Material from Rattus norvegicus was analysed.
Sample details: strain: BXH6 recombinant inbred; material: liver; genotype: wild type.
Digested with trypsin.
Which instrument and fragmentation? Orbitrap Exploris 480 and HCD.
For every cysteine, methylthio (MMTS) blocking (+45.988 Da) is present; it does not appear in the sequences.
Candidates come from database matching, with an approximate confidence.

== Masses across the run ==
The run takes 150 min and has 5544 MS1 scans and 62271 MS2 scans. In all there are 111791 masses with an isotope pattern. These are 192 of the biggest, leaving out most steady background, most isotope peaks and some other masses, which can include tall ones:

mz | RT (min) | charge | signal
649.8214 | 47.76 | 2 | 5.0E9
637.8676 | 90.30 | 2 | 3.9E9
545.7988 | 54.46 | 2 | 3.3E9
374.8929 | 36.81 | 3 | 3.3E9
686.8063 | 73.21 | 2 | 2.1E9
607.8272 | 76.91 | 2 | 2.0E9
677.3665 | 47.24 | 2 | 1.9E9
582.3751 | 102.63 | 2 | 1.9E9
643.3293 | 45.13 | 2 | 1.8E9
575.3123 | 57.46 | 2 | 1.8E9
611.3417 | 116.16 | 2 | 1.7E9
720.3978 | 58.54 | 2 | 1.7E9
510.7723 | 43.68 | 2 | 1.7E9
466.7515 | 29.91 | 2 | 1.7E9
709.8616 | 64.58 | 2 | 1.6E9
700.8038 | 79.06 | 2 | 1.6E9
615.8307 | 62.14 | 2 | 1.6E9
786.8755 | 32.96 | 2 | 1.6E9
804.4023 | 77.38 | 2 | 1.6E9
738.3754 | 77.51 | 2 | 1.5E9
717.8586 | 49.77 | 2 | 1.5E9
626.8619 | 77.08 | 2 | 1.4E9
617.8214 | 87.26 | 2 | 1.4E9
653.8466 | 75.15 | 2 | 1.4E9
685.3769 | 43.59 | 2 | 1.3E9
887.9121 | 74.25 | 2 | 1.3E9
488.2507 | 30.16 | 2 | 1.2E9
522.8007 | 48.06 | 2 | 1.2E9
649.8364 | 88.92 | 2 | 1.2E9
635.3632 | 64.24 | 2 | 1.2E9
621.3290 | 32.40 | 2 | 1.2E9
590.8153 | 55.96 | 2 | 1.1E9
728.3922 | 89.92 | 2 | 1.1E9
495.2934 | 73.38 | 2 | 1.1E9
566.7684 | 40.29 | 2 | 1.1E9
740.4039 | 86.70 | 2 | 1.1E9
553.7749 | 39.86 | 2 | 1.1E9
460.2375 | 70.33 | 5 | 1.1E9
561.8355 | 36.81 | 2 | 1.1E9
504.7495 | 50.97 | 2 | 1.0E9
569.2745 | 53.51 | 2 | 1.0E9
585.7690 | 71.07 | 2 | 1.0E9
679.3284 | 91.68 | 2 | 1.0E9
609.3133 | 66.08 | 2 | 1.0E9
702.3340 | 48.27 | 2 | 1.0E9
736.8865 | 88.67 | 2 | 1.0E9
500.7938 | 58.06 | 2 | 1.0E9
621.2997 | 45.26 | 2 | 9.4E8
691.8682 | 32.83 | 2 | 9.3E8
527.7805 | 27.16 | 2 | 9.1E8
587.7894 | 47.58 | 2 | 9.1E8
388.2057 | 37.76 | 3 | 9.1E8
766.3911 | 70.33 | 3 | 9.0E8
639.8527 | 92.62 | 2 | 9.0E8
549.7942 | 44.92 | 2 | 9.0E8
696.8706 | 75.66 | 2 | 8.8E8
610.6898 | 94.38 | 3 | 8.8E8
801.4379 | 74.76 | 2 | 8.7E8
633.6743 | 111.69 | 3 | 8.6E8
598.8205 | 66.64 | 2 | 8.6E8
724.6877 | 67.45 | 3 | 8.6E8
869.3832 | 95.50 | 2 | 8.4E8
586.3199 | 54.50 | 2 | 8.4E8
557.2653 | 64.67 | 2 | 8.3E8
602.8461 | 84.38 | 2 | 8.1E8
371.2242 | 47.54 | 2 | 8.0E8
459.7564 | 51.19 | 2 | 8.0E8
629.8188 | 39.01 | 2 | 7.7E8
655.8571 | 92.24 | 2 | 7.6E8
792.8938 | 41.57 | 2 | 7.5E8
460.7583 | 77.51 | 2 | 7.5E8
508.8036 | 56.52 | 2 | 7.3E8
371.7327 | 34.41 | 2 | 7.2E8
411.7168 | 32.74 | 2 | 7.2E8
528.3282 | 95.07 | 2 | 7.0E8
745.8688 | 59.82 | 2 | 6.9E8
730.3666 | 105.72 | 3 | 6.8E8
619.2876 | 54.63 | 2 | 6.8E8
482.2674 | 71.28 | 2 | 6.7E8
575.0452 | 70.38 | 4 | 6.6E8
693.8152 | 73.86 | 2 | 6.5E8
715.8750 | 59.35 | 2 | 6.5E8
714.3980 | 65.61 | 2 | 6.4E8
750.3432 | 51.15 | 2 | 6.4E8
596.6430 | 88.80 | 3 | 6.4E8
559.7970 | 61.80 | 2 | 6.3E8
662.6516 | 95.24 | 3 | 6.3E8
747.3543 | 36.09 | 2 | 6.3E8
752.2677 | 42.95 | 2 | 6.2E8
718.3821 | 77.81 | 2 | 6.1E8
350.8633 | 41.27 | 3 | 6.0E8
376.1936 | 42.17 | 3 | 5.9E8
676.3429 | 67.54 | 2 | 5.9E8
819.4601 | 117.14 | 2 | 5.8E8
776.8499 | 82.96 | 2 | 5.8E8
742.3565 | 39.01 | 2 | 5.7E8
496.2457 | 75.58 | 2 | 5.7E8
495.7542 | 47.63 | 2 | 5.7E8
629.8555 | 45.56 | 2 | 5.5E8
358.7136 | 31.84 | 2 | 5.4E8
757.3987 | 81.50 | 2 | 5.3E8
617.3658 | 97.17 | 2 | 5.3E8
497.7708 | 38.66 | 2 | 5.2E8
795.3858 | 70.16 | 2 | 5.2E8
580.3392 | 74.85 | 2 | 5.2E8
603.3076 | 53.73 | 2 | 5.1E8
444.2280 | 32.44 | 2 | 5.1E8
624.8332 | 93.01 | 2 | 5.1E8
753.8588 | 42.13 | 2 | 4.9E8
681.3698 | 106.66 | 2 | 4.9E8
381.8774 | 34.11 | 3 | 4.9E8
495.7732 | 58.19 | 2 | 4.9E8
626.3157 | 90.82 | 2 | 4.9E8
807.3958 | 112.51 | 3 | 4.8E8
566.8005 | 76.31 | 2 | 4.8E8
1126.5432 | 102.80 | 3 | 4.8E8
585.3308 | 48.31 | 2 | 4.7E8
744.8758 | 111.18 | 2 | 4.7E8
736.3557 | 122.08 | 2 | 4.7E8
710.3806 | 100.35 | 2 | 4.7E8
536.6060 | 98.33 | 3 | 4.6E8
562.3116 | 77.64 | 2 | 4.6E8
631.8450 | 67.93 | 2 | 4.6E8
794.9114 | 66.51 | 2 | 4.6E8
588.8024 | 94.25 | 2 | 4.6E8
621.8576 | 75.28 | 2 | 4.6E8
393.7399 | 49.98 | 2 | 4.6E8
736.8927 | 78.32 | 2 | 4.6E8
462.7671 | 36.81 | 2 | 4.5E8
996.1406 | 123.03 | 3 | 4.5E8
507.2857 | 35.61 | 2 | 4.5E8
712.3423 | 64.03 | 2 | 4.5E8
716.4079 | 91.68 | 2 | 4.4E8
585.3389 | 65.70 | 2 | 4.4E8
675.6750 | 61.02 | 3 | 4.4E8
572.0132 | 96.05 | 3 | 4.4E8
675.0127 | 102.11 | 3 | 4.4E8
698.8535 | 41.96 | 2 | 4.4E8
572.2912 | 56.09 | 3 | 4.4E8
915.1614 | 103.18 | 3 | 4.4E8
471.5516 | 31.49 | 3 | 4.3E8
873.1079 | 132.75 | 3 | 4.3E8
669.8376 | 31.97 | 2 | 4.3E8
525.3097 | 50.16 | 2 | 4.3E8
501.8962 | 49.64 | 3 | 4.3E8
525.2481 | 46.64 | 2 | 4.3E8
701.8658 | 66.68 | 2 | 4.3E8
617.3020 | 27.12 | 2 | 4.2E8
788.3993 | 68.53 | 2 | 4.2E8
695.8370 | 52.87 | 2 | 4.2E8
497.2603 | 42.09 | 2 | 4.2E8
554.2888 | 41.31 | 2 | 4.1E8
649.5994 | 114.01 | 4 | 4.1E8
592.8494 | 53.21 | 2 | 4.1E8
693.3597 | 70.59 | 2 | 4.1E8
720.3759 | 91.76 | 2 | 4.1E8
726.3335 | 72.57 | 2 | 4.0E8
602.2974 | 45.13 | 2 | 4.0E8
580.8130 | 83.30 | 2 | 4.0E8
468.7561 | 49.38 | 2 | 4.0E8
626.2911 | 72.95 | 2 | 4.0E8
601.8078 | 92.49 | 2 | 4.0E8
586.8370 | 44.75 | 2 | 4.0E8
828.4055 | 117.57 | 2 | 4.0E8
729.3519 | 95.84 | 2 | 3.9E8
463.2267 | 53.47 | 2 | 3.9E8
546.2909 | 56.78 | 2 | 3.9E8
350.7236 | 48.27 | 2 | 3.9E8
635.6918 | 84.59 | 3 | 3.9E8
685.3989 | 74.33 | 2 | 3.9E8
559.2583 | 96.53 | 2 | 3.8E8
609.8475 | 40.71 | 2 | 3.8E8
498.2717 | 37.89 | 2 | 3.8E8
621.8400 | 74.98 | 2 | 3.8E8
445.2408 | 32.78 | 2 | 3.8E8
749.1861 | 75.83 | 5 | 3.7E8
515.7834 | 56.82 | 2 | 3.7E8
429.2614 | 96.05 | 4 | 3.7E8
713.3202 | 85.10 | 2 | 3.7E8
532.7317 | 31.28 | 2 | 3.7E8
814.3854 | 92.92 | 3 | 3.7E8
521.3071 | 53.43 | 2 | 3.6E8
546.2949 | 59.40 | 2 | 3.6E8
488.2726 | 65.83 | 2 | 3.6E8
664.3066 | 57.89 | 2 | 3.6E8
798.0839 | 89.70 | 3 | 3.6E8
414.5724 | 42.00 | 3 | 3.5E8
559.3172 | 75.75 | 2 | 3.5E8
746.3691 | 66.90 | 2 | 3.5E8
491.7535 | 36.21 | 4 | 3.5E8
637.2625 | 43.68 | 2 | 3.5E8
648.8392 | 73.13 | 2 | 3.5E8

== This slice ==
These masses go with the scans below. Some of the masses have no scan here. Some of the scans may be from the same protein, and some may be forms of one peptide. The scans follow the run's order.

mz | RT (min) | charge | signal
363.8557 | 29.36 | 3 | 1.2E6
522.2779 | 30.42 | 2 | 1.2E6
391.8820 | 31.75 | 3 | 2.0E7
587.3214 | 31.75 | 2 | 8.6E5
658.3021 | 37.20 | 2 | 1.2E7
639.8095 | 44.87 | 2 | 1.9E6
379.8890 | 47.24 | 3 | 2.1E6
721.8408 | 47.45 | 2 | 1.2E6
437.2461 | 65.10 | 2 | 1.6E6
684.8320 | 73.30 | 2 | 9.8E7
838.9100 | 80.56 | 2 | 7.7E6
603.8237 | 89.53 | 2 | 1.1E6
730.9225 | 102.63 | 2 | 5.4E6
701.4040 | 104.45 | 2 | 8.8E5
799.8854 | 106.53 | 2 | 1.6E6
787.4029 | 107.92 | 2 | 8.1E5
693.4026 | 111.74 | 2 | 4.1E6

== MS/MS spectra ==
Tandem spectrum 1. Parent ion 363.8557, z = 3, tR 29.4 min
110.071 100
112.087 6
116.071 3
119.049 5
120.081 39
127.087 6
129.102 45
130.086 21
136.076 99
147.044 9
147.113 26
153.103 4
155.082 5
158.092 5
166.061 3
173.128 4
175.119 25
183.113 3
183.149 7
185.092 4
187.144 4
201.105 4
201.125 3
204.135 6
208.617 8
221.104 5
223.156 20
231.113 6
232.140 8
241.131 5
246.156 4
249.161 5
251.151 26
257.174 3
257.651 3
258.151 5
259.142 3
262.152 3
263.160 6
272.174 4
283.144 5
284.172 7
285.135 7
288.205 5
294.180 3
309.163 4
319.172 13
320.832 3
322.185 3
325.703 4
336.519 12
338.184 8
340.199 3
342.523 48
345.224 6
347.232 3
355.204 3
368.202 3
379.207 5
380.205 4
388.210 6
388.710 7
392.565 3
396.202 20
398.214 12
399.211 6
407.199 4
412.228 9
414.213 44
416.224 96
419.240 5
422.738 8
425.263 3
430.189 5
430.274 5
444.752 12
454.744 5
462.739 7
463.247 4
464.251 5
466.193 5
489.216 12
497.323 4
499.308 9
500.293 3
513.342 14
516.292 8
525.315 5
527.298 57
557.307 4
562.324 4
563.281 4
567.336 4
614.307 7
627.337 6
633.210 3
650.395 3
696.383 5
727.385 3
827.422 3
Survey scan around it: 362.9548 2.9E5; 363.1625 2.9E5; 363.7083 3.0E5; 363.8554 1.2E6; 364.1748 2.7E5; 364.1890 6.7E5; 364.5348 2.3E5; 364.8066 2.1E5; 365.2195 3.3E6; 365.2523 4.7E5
Possible identities:
#1 HIYLM(ox)PSGR (almost certain, 99%)
Identified fragments: immonium H = 110.071 | immonium Y = 136.076 | y4 = 416.224 | b4 = 527.298 | parent-64^3 = 342.523 | b3 = 414.213 | b2 = 251.151 | y1 = 175.119 | a2 = 223.156 | b3-18 = 396.202 | y3 = 319.172 | y4-18 = 398.214 | y4^2 = 208.617 | y2 = 232.140 | immonium R-17 = 112.087 | y1-17 = 158.092 | internal-PS = 185.092

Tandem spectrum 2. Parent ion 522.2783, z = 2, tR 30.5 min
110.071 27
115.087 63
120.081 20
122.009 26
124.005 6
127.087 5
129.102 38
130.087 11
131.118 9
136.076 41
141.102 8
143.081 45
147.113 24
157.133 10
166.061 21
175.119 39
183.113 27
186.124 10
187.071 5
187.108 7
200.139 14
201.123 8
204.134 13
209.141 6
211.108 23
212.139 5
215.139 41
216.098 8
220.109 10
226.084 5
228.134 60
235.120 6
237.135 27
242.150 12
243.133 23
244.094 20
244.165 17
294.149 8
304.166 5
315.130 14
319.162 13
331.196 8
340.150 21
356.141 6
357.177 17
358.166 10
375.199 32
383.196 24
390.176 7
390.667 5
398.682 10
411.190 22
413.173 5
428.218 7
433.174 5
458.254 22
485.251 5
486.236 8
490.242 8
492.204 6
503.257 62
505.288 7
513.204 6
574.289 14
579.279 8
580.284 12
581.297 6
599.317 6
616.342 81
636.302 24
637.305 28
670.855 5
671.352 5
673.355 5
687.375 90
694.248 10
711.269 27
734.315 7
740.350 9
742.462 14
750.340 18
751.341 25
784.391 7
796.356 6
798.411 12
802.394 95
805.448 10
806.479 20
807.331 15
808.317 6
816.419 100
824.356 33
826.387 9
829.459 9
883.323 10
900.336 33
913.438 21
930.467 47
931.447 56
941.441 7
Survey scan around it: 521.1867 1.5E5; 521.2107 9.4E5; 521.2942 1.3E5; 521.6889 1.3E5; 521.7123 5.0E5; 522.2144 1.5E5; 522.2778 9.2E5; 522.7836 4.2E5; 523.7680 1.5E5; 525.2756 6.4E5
Possible identities:
#1 LNEALQAER (almost certain, 99%)
Identified fragments: y7 = 816.419 | y6 = 687.375 | y5 = 616.342 | y4 = 503.257 | b2 = 228.134 | y8 = 930.467 | y1 = 175.119 | y3 = 375.199 | b2-17 = 211.108 | b4-17 = 411.190 | b3-17 = 340.150 | y8-17 = 913.438 | b3 = 357.177 | a2 = 200.139 | internal-NEA = 315.130 | y7-18 = 798.411 | y4-17 = 486.236 | b4 = 428.218 | y5-17 = 599.317 | y4-18 = 485.251
Probable second peptide in the scan: AACNGPYDGK (2+), giving b2 = 143.081 | y1 = 147.113 | y2 = 204.134 | y3 = 319.162 | y5 = 579.279 | y6 = 636.302 | y7 = 750.340

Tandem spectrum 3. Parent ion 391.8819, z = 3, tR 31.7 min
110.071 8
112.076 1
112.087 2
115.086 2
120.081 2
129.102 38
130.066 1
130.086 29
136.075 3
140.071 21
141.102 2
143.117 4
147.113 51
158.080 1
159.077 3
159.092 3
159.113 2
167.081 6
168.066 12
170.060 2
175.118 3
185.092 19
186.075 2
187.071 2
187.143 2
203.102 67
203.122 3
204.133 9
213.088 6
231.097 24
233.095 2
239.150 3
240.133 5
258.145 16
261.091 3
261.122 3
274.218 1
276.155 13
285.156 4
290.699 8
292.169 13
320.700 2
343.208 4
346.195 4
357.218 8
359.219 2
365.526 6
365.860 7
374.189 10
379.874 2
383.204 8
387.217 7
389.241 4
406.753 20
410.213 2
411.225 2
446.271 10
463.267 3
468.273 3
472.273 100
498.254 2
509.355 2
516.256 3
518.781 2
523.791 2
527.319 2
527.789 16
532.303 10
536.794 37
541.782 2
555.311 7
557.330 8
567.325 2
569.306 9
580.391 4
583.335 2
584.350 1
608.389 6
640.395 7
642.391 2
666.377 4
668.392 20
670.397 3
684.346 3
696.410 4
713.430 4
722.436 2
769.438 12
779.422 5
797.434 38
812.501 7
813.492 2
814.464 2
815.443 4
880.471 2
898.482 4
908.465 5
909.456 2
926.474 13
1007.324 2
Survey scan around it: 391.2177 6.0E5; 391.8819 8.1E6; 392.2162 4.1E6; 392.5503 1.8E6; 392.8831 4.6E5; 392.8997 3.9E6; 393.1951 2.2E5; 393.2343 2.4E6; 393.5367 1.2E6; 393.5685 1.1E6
Possible identities:
#1 TEMVRPALEK (almost certain, 99%)
Identified fragments: y8^2 = 472.273 | a2 = 203.102 | y1 = 147.113 | y1-18 = 129.102 | y9^2 = 536.794 | y1-17 = 130.086 | b2 = 231.097 | y7^2 = 406.753 | y2-18 = 258.145 | y9-18^2 = 527.789 | y2 = 276.155 | y6^2 = 357.218 | y5 = 557.330 | y7 = 812.501 | internal-MVR = 387.217 | b2-18 = 213.088 | b8 = 898.482 | y6 = 713.430 | y6-17 = 696.410 | y3 = 389.241 | internal-EMVR = 516.256 | internal-EM = 261.091 | y8-18^2 = 463.267 | internal-EM-28 = 233.095 | internal-PALE = 411.225 | immonium R-17 = 112.087 | b8-18 = 880.471 | y2-17^2 = 130.066

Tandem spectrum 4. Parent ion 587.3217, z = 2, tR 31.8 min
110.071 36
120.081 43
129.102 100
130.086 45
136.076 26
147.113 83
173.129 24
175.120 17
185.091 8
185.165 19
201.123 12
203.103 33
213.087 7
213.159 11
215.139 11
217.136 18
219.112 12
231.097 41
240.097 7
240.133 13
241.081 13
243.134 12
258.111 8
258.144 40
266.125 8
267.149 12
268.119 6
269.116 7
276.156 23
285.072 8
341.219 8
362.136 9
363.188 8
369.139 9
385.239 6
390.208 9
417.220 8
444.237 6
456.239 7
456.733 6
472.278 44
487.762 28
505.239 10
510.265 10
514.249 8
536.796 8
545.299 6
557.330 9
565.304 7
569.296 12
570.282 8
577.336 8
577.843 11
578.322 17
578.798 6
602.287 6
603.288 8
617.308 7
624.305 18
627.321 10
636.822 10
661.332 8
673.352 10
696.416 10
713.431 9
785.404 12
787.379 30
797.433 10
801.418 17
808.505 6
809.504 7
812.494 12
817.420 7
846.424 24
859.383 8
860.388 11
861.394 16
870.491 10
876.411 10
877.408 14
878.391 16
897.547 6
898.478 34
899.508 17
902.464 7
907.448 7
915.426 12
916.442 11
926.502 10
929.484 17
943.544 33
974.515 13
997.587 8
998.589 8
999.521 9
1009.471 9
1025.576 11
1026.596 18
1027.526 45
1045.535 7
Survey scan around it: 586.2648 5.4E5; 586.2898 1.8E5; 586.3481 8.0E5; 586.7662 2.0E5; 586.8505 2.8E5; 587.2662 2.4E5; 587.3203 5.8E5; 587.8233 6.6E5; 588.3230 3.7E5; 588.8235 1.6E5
Same neutral mass as scan 3, at another charge and at about the same time. Shared peaks include that scan's b8, y1, y2, y5, y6, y7, y8^2 and y9^2.
Possible identities:
#1 TEMVRPALEK (almost certain, 99%)
Identified fragments: y1-18 = 129.102 | y1 = 147.113 | y1-17 = 130.086 | b9 = 1027.526 | y8^2 = 472.278 | b2 = 231.097 | y2-18 = 258.144 | b8 = 898.478 | y8 = 943.544 | a2 = 203.103 | y2 = 276.156 | parent-18^2 = 578.322 | y7 = 812.494 | b7 = 785.404 | a8 = 870.491 | y8-17 = 926.502 | y5 = 557.330 | y6 = 713.431 | b3 = 362.136 | y9^2 = 536.796 | b2-18 = 213.087 | b5 = 617.308 | parent-17^2 = 578.798

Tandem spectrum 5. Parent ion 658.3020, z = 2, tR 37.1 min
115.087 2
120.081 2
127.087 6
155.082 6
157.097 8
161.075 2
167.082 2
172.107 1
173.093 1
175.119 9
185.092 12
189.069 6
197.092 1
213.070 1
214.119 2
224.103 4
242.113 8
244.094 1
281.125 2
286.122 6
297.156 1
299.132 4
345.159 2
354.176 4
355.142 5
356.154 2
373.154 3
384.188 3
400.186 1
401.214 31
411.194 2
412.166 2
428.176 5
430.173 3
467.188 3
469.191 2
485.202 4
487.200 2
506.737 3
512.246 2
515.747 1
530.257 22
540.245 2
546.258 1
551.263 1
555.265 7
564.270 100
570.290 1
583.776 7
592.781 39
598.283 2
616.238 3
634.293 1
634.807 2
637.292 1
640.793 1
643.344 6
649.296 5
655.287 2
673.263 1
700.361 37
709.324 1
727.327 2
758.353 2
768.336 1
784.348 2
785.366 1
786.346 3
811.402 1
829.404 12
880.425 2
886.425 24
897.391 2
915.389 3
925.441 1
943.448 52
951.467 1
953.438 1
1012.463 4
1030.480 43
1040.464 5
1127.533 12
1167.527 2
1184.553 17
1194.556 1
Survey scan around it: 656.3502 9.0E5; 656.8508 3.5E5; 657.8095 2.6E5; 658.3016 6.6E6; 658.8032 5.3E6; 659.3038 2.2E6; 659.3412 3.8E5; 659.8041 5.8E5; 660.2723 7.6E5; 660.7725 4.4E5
Possible identities:
#1 MGPSGGEGIEPER (almost certain, 99%)
Identified fragments: y11^2 = 564.270 | y9 = 943.448 | y10 = 1030.480 | y12^2 = 592.781 | y6 = 700.361 | y3 = 401.214 | y8 = 886.425 | y4 = 530.257 | y12 = 1184.553 | y11 = 1127.533 | y7 = 829.404 | internal-PS = 185.092 | y1 = 175.119 | internal-GPS = 242.113 | internal-PS-28 = 157.097 | y12-18^2 = 583.776 | y11-18^2 = 555.265 | internal-GP-28 = 127.087 | internal-GP = 155.082 | b3 = 286.122 | b2 = 189.069 | y5 = 643.344 | parent-18^2 = 649.296 | b4-18 = 355.142 | internal-PSGGE = 428.176 | y10-18 = 1012.463 | internal-GPS-18 = 224.103 | internal-PSGGEG = 485.202 | b4 = 373.154 | b7 = 616.238 | b9 = 786.346 | b5 = 430.173 | y3-17 = 384.188 | b10 = 915.389 | y10-18^2 = 506.737 | a2 = 161.075 | a4 = 345.159 | internal-PS-18 = 167.082 | b5-18 = 412.166 | a9 = 758.353 | b6 = 487.200 | b6-18 = 469.191 | y4-18 = 512.246 | y12-17 = 1167.527 | b9-18 = 768.336 | internal-GGE = 244.094 | y9-18 = 925.441 | y7-18 = 811.402 | b8 = 673.263 | y10^2 = 515.747

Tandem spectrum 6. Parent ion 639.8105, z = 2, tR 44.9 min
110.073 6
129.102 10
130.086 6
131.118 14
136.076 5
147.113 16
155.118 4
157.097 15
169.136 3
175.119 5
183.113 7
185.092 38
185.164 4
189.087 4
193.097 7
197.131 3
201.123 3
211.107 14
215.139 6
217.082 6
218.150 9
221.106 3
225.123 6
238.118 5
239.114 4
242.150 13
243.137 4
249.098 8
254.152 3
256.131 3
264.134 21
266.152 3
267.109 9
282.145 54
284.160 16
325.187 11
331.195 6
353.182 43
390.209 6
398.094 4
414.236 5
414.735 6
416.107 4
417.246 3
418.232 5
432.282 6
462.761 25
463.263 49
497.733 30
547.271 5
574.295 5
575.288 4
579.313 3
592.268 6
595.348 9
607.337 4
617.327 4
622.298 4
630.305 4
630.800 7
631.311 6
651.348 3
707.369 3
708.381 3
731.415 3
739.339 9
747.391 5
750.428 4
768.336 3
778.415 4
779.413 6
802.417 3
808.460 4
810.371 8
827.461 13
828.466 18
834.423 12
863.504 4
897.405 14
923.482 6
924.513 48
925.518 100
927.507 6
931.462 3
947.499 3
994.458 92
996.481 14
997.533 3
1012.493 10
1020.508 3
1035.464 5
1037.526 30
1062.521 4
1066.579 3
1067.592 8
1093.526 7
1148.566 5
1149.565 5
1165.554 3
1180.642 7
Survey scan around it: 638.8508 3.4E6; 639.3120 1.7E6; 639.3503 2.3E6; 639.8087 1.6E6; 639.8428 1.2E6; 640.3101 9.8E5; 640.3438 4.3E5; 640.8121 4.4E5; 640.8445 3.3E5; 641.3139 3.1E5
Possible identities:
#1 ESDLSDTLSPSK (highly likely, 90%)
Identified fragments: y1 = 147.113 | y8 = 834.423 | y1-18 = 129.102 | parent-18^2 = 630.800 | y3 = 331.195 | y1-17 = 130.086 | b2 = 217.082 | y4 = 418.232 | y11 = 1149.565 | y7 = 747.391 | y10 = 1062.521 | y11^2 = 575.288 | a2 = 189.087 | y9 = 947.499
Probable second peptide in the scan: SPVPSAFSDQSR (2+), giving y1 = 175.119 | b2 = 185.092 | b3 = 284.160 | y3 = 390.209 | y5 = 592.268 | y6 = 739.339 | y7 = 810.371 | y8 = 897.405 | y9 = 994.458 | y10 = 1093.526

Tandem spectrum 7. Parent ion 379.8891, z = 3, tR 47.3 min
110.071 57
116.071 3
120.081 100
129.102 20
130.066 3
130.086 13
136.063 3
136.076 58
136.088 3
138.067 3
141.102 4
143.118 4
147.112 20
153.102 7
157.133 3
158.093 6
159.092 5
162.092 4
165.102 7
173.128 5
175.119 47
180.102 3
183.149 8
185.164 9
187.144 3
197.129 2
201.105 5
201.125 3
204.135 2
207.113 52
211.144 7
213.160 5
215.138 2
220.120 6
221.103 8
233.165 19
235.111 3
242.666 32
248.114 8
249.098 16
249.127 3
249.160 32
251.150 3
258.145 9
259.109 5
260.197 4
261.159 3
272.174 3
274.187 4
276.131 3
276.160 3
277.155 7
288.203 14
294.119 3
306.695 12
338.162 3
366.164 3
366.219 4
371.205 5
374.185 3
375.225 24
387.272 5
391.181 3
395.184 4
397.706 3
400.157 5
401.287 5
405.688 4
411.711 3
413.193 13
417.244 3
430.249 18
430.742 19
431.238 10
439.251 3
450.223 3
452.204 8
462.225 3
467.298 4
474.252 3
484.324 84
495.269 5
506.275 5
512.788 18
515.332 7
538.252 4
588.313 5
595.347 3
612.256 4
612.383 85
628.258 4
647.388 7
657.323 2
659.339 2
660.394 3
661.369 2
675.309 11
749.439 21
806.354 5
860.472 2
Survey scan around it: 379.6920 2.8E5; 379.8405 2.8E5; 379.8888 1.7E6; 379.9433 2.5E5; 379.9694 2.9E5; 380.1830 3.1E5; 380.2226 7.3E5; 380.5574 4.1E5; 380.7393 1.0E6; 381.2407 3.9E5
Possible identities:
#1 LFQHPNILR (almost certain, 99%)
Identified fragments: immonium F = 120.081 | y5 = 612.383 | immonium H = 110.071 | y1 = 175.119 | y6^2 = 375.225 | y6 = 749.439 | y7-17^2 = 430.742 | a2 = 233.165 | y8^2 = 512.788 | y2 = 288.203 | internal-FQH = 413.193 | y5^2 = 306.695 | y4 = 515.332 | y1-17 = 158.093 | y3 = 401.287 | b3-18 = 371.205 | y7^2 = 439.251 | b2 = 261.159 | y7-17 = 860.472

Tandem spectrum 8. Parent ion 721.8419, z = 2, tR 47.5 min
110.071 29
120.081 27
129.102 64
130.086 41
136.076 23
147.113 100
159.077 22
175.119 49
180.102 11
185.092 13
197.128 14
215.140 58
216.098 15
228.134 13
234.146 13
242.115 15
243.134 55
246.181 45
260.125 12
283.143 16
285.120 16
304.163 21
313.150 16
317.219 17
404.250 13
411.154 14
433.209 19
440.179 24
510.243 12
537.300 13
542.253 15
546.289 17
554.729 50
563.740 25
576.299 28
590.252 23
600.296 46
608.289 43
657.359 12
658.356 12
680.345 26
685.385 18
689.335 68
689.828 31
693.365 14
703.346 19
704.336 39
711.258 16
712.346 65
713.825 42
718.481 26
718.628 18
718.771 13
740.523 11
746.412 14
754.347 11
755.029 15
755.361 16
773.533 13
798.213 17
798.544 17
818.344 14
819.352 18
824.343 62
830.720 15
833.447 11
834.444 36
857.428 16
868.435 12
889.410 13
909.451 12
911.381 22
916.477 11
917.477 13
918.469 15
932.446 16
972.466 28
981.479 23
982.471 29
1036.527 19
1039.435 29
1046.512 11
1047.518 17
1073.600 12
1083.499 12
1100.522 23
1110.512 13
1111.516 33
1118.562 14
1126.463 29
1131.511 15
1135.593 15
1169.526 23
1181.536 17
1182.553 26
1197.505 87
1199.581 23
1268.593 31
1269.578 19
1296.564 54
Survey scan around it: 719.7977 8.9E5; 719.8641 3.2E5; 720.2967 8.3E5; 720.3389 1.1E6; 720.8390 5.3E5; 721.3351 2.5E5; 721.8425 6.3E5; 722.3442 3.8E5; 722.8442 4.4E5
Possible identities:
#1 RFEECISQSAVK (almost certain, 99%)
Identified fragments: y1 = 147.113 | b10 = 1197.505 | y1-18 = 129.102 | b6 = 824.343 | b11 = 1296.564 | b9-18^2 = 554.729 | y2 = 246.181 | y1-17 = 130.086 | b8 = 1039.435 | b9 = 1126.463 | immonium F = 120.081 | b9^2 = 563.740 | b10-18^2 = 590.252 | b7 = 911.381 | y3 = 317.219 | b5 = 711.258 | y4 = 404.250

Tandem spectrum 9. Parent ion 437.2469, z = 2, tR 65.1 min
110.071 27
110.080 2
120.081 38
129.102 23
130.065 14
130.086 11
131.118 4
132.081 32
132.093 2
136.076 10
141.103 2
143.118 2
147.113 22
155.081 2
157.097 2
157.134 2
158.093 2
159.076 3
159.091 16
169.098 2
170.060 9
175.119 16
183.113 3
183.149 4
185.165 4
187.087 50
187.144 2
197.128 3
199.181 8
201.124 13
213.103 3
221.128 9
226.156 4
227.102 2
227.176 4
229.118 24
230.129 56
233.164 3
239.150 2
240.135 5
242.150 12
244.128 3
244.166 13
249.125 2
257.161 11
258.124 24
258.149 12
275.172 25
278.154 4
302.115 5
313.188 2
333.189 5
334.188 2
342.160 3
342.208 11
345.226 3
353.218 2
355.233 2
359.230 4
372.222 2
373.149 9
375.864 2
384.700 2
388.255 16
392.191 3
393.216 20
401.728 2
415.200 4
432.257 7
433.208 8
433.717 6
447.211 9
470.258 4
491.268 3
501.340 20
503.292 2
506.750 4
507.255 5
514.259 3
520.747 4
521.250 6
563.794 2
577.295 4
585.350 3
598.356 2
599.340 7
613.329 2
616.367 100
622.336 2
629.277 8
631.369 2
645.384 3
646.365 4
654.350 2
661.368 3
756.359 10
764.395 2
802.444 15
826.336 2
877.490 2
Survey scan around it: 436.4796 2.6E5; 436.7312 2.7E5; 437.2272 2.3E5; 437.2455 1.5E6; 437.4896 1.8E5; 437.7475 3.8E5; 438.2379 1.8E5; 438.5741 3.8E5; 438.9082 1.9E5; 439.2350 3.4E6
Possible identities:
#1 AWDLLQK (almost certain, 99%)
Identified fragments: y5 = 616.367 | a2 = 230.129 | y2 = 275.172 | b2 = 258.124 | y1-18 = 129.102 | y1 = 147.113 | y6-17^2 = 393.216 | y4 = 501.340 | y3 = 388.255 | immonium W = 159.091 | y6 = 802.444 | y1-17 = 130.086 | y2-18 = 257.161 | b3 = 373.149 | y5-17 = 599.340 | internal-WDL = 415.200 | internal-DLLQ = 470.258 | y5-18 = 598.356 | internal-LLQ = 355.233 | y6^2 = 401.728

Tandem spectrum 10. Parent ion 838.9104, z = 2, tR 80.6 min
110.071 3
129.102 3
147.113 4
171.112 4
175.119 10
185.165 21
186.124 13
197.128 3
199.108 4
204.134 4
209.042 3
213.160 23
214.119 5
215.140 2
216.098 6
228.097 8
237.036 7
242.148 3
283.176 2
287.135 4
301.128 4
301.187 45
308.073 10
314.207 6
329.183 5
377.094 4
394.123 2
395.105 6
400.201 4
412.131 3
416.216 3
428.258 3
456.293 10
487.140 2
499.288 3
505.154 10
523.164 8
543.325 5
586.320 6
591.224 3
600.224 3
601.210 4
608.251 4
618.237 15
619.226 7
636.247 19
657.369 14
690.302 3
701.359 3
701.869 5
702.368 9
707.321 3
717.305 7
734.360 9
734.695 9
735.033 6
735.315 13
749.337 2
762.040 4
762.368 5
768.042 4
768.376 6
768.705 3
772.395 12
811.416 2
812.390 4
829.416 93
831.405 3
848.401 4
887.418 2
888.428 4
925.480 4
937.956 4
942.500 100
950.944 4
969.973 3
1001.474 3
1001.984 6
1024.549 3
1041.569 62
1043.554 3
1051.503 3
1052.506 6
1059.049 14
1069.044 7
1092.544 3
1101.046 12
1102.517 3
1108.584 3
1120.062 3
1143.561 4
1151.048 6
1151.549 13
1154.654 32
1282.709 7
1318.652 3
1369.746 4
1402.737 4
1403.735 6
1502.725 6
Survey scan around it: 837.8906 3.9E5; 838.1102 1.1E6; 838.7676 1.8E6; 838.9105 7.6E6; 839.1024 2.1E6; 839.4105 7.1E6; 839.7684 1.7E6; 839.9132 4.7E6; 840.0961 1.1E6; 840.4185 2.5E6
Possible identities:
#1 SCASQLVLGDNSPALR (almost certain, 99%)
Identified fragments: y9 = 942.500 | y8 = 829.416 | y10 = 1041.569 | y11 = 1154.654 | internal-LV = 213.160 | internal-LV-28 = 185.165 | b6 = 636.247 | b6-18 = 618.237 | y6 = 657.369 | b7 = 735.315 | y7 = 772.395 | y4 = 456.293 | b5-18 = 505.154 | b3 = 308.073 | y1 = 175.119 | b5 = 523.164 | b7-18 = 717.305 | b2 = 237.036 | y12 = 1282.709 | b6-17 = 619.226 | b4 = 395.105 | internal-SQ = 216.098 | y5 = 543.325 | internal-SQL = 329.183 | b8 = 848.401 | b4-18 = 377.094 | a6 = 608.251 | internal-ASQ = 287.135 | y8-17 = 812.390 | y13 = 1369.746 | y9-17 = 925.480 | internal-LG = 171.112 | a2 = 209.042 | internal-QL = 242.148 | a7 = 707.321 | y10-17 = 1024.549 | b9-18 = 887.418

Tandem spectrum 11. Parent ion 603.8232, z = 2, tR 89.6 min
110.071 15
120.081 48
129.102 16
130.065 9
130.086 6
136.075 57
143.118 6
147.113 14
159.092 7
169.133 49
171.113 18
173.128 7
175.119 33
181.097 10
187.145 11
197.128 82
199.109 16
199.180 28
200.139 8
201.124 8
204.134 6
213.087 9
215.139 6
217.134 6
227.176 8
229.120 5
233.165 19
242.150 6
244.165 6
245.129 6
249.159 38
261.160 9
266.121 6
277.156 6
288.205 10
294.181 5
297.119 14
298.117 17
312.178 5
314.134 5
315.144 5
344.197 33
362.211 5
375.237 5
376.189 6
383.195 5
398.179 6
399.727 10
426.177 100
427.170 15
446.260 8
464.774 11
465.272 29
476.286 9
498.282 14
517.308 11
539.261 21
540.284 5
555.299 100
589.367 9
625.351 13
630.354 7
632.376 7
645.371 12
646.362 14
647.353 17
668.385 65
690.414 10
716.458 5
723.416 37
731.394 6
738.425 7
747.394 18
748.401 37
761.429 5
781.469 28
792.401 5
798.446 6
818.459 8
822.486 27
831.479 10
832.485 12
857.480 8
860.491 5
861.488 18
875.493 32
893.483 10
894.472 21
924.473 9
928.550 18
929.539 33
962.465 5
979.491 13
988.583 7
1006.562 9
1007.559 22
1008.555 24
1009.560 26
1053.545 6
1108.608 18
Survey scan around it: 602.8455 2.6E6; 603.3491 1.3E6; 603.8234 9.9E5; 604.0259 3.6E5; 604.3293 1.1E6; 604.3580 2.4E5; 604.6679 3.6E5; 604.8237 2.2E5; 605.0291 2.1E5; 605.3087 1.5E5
Possible identities:
#1 (pyro)-QWQLLGSVHR (almost certain, 99%)
Identified fragments: y5 = 555.299 | b3 = 426.177 | y6 = 668.385 | y1 = 175.119 | y7 = 781.469 | b4 = 539.261 | b2 = 298.117 | immonium H = 110.071 | y4 = 498.282 | y8-18^2 = 446.260 | immonium W = 159.092 | a3 = 398.179 | y2 = 312.178

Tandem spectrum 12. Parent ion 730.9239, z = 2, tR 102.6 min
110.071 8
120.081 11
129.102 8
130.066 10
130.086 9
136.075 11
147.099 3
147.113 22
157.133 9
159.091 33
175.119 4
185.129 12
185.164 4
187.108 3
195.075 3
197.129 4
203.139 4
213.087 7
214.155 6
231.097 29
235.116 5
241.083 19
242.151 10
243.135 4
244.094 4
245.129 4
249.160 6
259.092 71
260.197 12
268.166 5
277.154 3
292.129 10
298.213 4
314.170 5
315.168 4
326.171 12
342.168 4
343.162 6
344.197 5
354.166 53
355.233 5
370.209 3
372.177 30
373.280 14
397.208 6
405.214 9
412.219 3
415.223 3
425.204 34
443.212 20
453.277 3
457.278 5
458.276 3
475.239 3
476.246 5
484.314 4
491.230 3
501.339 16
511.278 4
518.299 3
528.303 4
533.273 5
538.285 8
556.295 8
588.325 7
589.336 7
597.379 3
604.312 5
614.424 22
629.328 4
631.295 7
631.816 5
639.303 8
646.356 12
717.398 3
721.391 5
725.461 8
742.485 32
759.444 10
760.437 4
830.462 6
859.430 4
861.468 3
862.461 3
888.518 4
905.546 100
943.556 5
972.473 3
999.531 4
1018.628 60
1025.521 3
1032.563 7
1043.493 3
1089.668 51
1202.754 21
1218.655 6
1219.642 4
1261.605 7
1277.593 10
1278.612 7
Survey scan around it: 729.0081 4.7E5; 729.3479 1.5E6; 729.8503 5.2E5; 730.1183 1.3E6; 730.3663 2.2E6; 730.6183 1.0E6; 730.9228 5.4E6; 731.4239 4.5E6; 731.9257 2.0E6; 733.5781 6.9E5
Possible identities:
#1 EELALYQIQLLK (almost certain, 99%)
Identified fragments: y7 = 905.546 | b2 = 259.092 | y8 = 1018.628 | b3-18 = 354.166 | y9 = 1089.668 | b4-18 = 425.204 | y6 = 742.485 | b3 = 372.177 | a2 = 231.097 | y5 = 614.424 | y1 = 147.113 | y10 = 1202.754 | b4 = 443.212 | b2-18 = 241.083 | y4 = 501.339 | y3 = 373.280 | internal-LA = 185.129 | y2 = 260.197 | immonium Y = 136.075 | internal-YQ = 292.129 | internal-QI = 242.151 | internal-LA-28 = 157.133 | y1-17 = 130.086 | internal-LYQ = 405.214 | y6-17 = 725.461 | b5-18 = 538.285 | y1-18 = 129.102 | b5 = 556.295 | internal-QI-28 = 214.155 | internal-LY-28 = 249.160 | internal-YQIQ = 533.273 | internal-ELA = 314.170 | internal-IQL = 355.233 | y4-17 = 484.314 | a5 = 528.303 | internal-EL = 243.135 | y7-17 = 888.518 | internal-LAL = 298.213 | internal-QIQ = 370.209 | internal-LYQI = 518.299 | internal-LY = 277.154 | y7^2 = 453.277

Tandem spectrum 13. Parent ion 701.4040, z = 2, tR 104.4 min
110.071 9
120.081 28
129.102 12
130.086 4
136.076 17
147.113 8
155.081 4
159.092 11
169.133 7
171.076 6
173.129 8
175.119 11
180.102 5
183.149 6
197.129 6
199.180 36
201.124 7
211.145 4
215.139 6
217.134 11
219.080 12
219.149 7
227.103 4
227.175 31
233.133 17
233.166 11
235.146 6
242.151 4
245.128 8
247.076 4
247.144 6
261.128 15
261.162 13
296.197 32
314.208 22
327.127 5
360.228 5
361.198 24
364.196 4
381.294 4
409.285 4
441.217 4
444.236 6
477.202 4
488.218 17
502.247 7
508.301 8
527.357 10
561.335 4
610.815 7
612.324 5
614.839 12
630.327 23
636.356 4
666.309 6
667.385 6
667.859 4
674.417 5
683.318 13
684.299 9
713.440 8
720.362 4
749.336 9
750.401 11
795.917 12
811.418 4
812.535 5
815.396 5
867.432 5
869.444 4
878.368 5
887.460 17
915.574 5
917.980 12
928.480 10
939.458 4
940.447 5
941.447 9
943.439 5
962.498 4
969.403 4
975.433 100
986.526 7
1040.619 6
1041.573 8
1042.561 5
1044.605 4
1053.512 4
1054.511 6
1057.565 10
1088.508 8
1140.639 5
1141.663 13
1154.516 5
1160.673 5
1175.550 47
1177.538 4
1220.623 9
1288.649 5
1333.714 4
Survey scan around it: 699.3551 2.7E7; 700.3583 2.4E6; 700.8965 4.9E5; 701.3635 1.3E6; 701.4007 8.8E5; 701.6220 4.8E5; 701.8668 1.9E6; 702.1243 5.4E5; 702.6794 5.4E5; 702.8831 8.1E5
Possible identities:
#1 M(ox)LTDIVWPVIAK (more likely than not, 75%)
#2 something unlisted (less likely, 25%)
Identified fragments: y3-17 = 314.208 | a2 = 233.133 | b2 = 261.128 | y10 = 1141.663 | y1-18 = 129.102 | immonium W = 159.092 | y5 = 527.357 | y1 = 147.113 | y6 = 713.440 | y2-17 = 201.124 | y9 = 1040.619 | b2-64 = 197.129 | b4 = 477.202 | y1-17 = 130.086

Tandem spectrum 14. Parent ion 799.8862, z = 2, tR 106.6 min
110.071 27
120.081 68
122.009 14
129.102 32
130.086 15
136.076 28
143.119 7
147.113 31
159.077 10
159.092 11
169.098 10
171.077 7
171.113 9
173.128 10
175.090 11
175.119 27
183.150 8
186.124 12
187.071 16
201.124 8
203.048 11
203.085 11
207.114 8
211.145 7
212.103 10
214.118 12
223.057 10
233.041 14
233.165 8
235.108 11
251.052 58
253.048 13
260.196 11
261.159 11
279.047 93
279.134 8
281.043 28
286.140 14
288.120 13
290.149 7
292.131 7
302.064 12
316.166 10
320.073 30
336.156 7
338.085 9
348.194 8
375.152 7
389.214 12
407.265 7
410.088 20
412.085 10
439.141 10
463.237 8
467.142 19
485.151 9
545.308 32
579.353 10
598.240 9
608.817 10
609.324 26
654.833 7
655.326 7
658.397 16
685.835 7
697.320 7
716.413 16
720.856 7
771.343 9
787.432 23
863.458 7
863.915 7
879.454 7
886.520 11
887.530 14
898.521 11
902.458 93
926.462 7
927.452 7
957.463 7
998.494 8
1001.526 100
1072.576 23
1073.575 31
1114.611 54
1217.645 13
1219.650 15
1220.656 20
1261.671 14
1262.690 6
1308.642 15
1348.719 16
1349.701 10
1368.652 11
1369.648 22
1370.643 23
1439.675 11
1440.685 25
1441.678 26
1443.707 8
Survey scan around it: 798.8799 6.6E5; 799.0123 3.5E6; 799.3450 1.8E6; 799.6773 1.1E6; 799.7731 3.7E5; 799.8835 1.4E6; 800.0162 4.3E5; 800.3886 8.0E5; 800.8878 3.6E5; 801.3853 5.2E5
Possible identities:
#1 CTSFLVDELGVVDR (almost certain, 99%)
Identified fragments: y9 = 1001.526 | y8 = 902.458 | immonium F = 120.081 | b2 = 251.052 | y10 = 1114.611 | y5 = 545.308 | b3-18 = 320.073 | y1 = 175.119 | y7 = 787.432 | b4-18 = 467.142 | y6 = 658.397 | y12 = 1348.719 | y11 = 1261.671 | a1 = 122.009 | b2-18 = 233.041 | y3 = 389.214 | a2 = 223.057 | b4 = 485.151 | b5 = 598.240 | b3 = 338.085 | internal-SFL = 348.194 | y2 = 290.149 | internal-TSF = 336.156

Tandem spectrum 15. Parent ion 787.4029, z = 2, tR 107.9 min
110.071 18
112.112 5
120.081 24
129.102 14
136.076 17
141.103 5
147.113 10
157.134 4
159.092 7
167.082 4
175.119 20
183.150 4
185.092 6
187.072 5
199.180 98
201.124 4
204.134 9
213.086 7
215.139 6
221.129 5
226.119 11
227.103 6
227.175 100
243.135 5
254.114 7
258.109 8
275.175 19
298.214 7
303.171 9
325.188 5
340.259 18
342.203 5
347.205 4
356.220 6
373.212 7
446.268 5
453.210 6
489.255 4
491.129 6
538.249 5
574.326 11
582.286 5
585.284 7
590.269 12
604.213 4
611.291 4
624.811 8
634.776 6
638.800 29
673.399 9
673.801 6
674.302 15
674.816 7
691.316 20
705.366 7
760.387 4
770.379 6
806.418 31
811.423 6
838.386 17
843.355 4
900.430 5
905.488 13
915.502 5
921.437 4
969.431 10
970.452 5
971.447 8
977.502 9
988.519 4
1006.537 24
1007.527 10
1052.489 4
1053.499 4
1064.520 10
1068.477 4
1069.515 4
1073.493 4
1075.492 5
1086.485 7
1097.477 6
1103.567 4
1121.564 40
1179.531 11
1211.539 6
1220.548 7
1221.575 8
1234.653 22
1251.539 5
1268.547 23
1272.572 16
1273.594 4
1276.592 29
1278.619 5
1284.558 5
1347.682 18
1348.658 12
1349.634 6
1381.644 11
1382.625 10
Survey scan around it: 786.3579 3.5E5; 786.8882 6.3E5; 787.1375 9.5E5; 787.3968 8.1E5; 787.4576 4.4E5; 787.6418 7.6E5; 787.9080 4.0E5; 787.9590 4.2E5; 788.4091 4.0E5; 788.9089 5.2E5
Possible identities:
#1 LLAPDCEIVQELGK (almost certain, 99%)
Identified fragments: b2 = 227.175 | a2 = 199.180 | y11^2 = 638.800 | y11 = 1276.592 | y1-18 = 129.102 | y10^2 = 590.269 | y10 = 1179.531 | y5 = 574.326 | y1 = 147.113 | y9 = 1064.520 | y6 = 673.399 | y2 = 204.134 | b3 = 298.214 | internal-PDCE = 491.129 | y8 = 915.502 | internal-EIV = 342.203 | y4 = 446.268 | internal-PDCEI = 604.213

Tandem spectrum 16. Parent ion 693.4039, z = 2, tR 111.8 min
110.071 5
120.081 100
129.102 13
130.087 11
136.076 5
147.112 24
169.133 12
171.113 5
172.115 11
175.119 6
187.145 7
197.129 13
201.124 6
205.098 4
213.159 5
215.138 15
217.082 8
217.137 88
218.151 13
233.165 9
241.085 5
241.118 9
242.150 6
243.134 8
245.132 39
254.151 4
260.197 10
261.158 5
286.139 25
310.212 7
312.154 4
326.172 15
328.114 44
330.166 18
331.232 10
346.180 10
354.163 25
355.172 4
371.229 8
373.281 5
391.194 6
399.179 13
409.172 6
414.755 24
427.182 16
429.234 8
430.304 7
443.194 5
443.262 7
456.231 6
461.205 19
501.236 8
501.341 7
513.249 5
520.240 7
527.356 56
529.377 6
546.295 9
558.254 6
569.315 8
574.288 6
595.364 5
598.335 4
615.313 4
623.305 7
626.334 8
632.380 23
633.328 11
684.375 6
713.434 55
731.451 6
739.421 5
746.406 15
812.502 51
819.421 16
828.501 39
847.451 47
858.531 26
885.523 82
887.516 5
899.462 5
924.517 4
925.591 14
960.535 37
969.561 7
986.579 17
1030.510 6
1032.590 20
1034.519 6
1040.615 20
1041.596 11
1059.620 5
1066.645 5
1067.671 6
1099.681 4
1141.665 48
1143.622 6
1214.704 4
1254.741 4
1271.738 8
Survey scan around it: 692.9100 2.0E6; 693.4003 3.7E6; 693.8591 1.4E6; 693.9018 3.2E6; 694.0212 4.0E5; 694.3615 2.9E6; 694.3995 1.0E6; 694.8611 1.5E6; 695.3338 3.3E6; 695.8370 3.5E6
Possible identities:
#1 MLTDIVWPVIAK (highly likely, 90%)
Identified fragments: a2 = 217.137 | y5 = 527.356 | y6 = 713.434 | y7 = 812.502 | y10 = 1141.665 | b2 = 245.132 | y1 = 147.112 | y9 = 1040.615 | b4 = 461.205 | internal-LTD = 330.166 | y8 = 925.591 | y1-18 = 129.102 | y2 = 218.151 | y1-17 = 130.087 | y3 = 331.232 | b3 = 346.180 | a5 = 546.295 | internal-TDIV = 429.234 | internal-PVI = 310.212 | y4 = 430.304 | y2-17 = 201.124 | b5 = 574.288 | b4-18 = 443.194 | y11 = 1254.741 | internal-LTD-18 = 312.154
Probable second peptide in the scan: IGDLQSEIVGLLK (2+), giving b2 = 171.113 | y2 = 260.197 | b3 = 286.139 | y3 = 373.281 | y8 = 858.531 | y11 = 1214.704

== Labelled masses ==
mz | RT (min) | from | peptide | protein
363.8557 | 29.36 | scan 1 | HIYLM(ox)PSGR | Got1
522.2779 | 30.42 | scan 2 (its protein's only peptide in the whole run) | LNEALQAER | Pde4dip (rests on one peptide)
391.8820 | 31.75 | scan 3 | TEMVRPALEK | Akr1c12
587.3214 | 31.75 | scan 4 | TEMVRPALEK | Akr1c12
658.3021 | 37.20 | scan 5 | MGPSGGEGIEPER | Lasp1
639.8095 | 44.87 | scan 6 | ESDLSDTLSPSK | Slmap
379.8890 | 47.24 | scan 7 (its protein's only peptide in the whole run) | LFQHPNILR | Stk16 (rests on one peptide)
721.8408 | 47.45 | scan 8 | RFEECISQSAVK | Mfn2
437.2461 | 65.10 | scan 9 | AWDLLQK | Coasy
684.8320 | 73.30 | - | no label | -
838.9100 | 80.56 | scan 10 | SCASQLVLGDNSPALR | Got1
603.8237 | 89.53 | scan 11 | (pyro)-QWQLLGSVHR | Pbxip1
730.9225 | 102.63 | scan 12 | EELALYQIQLLK | Coasy
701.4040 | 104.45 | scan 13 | M(ox)LTDIVWPVIAK (uncertain) | Coasy, if the peptide is right
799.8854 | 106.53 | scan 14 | CTSFLVDELGVVDR | Mfn2
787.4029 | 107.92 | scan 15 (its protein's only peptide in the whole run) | LLAPDCEIVQELGK | Exosc3 (rests on one peptide)
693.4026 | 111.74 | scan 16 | MLTDIVWPVIAK | Coasy

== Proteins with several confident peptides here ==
- Scans 1 and 10: 2 peptides of Aspartate aminotransferase, cytoplasmic (Got1, P13221). These scans cover residues 82-97 and 379-387 of its 413 residues.
- Scans 8 and 14: 2 peptides of Mitofusin-2 (Mfn2, Q8R500). These scans cover residues 281-294 and 344-355 of its 757 residues.
- Scans 9, 12 and 16: 3 peptides of Bifunctional coenzyme A synthase (Coasy, Q5XIA5). These scans cover residues 307-318, 438-449 and 547-553 of its 563 residues. Scan 13 may belong here too.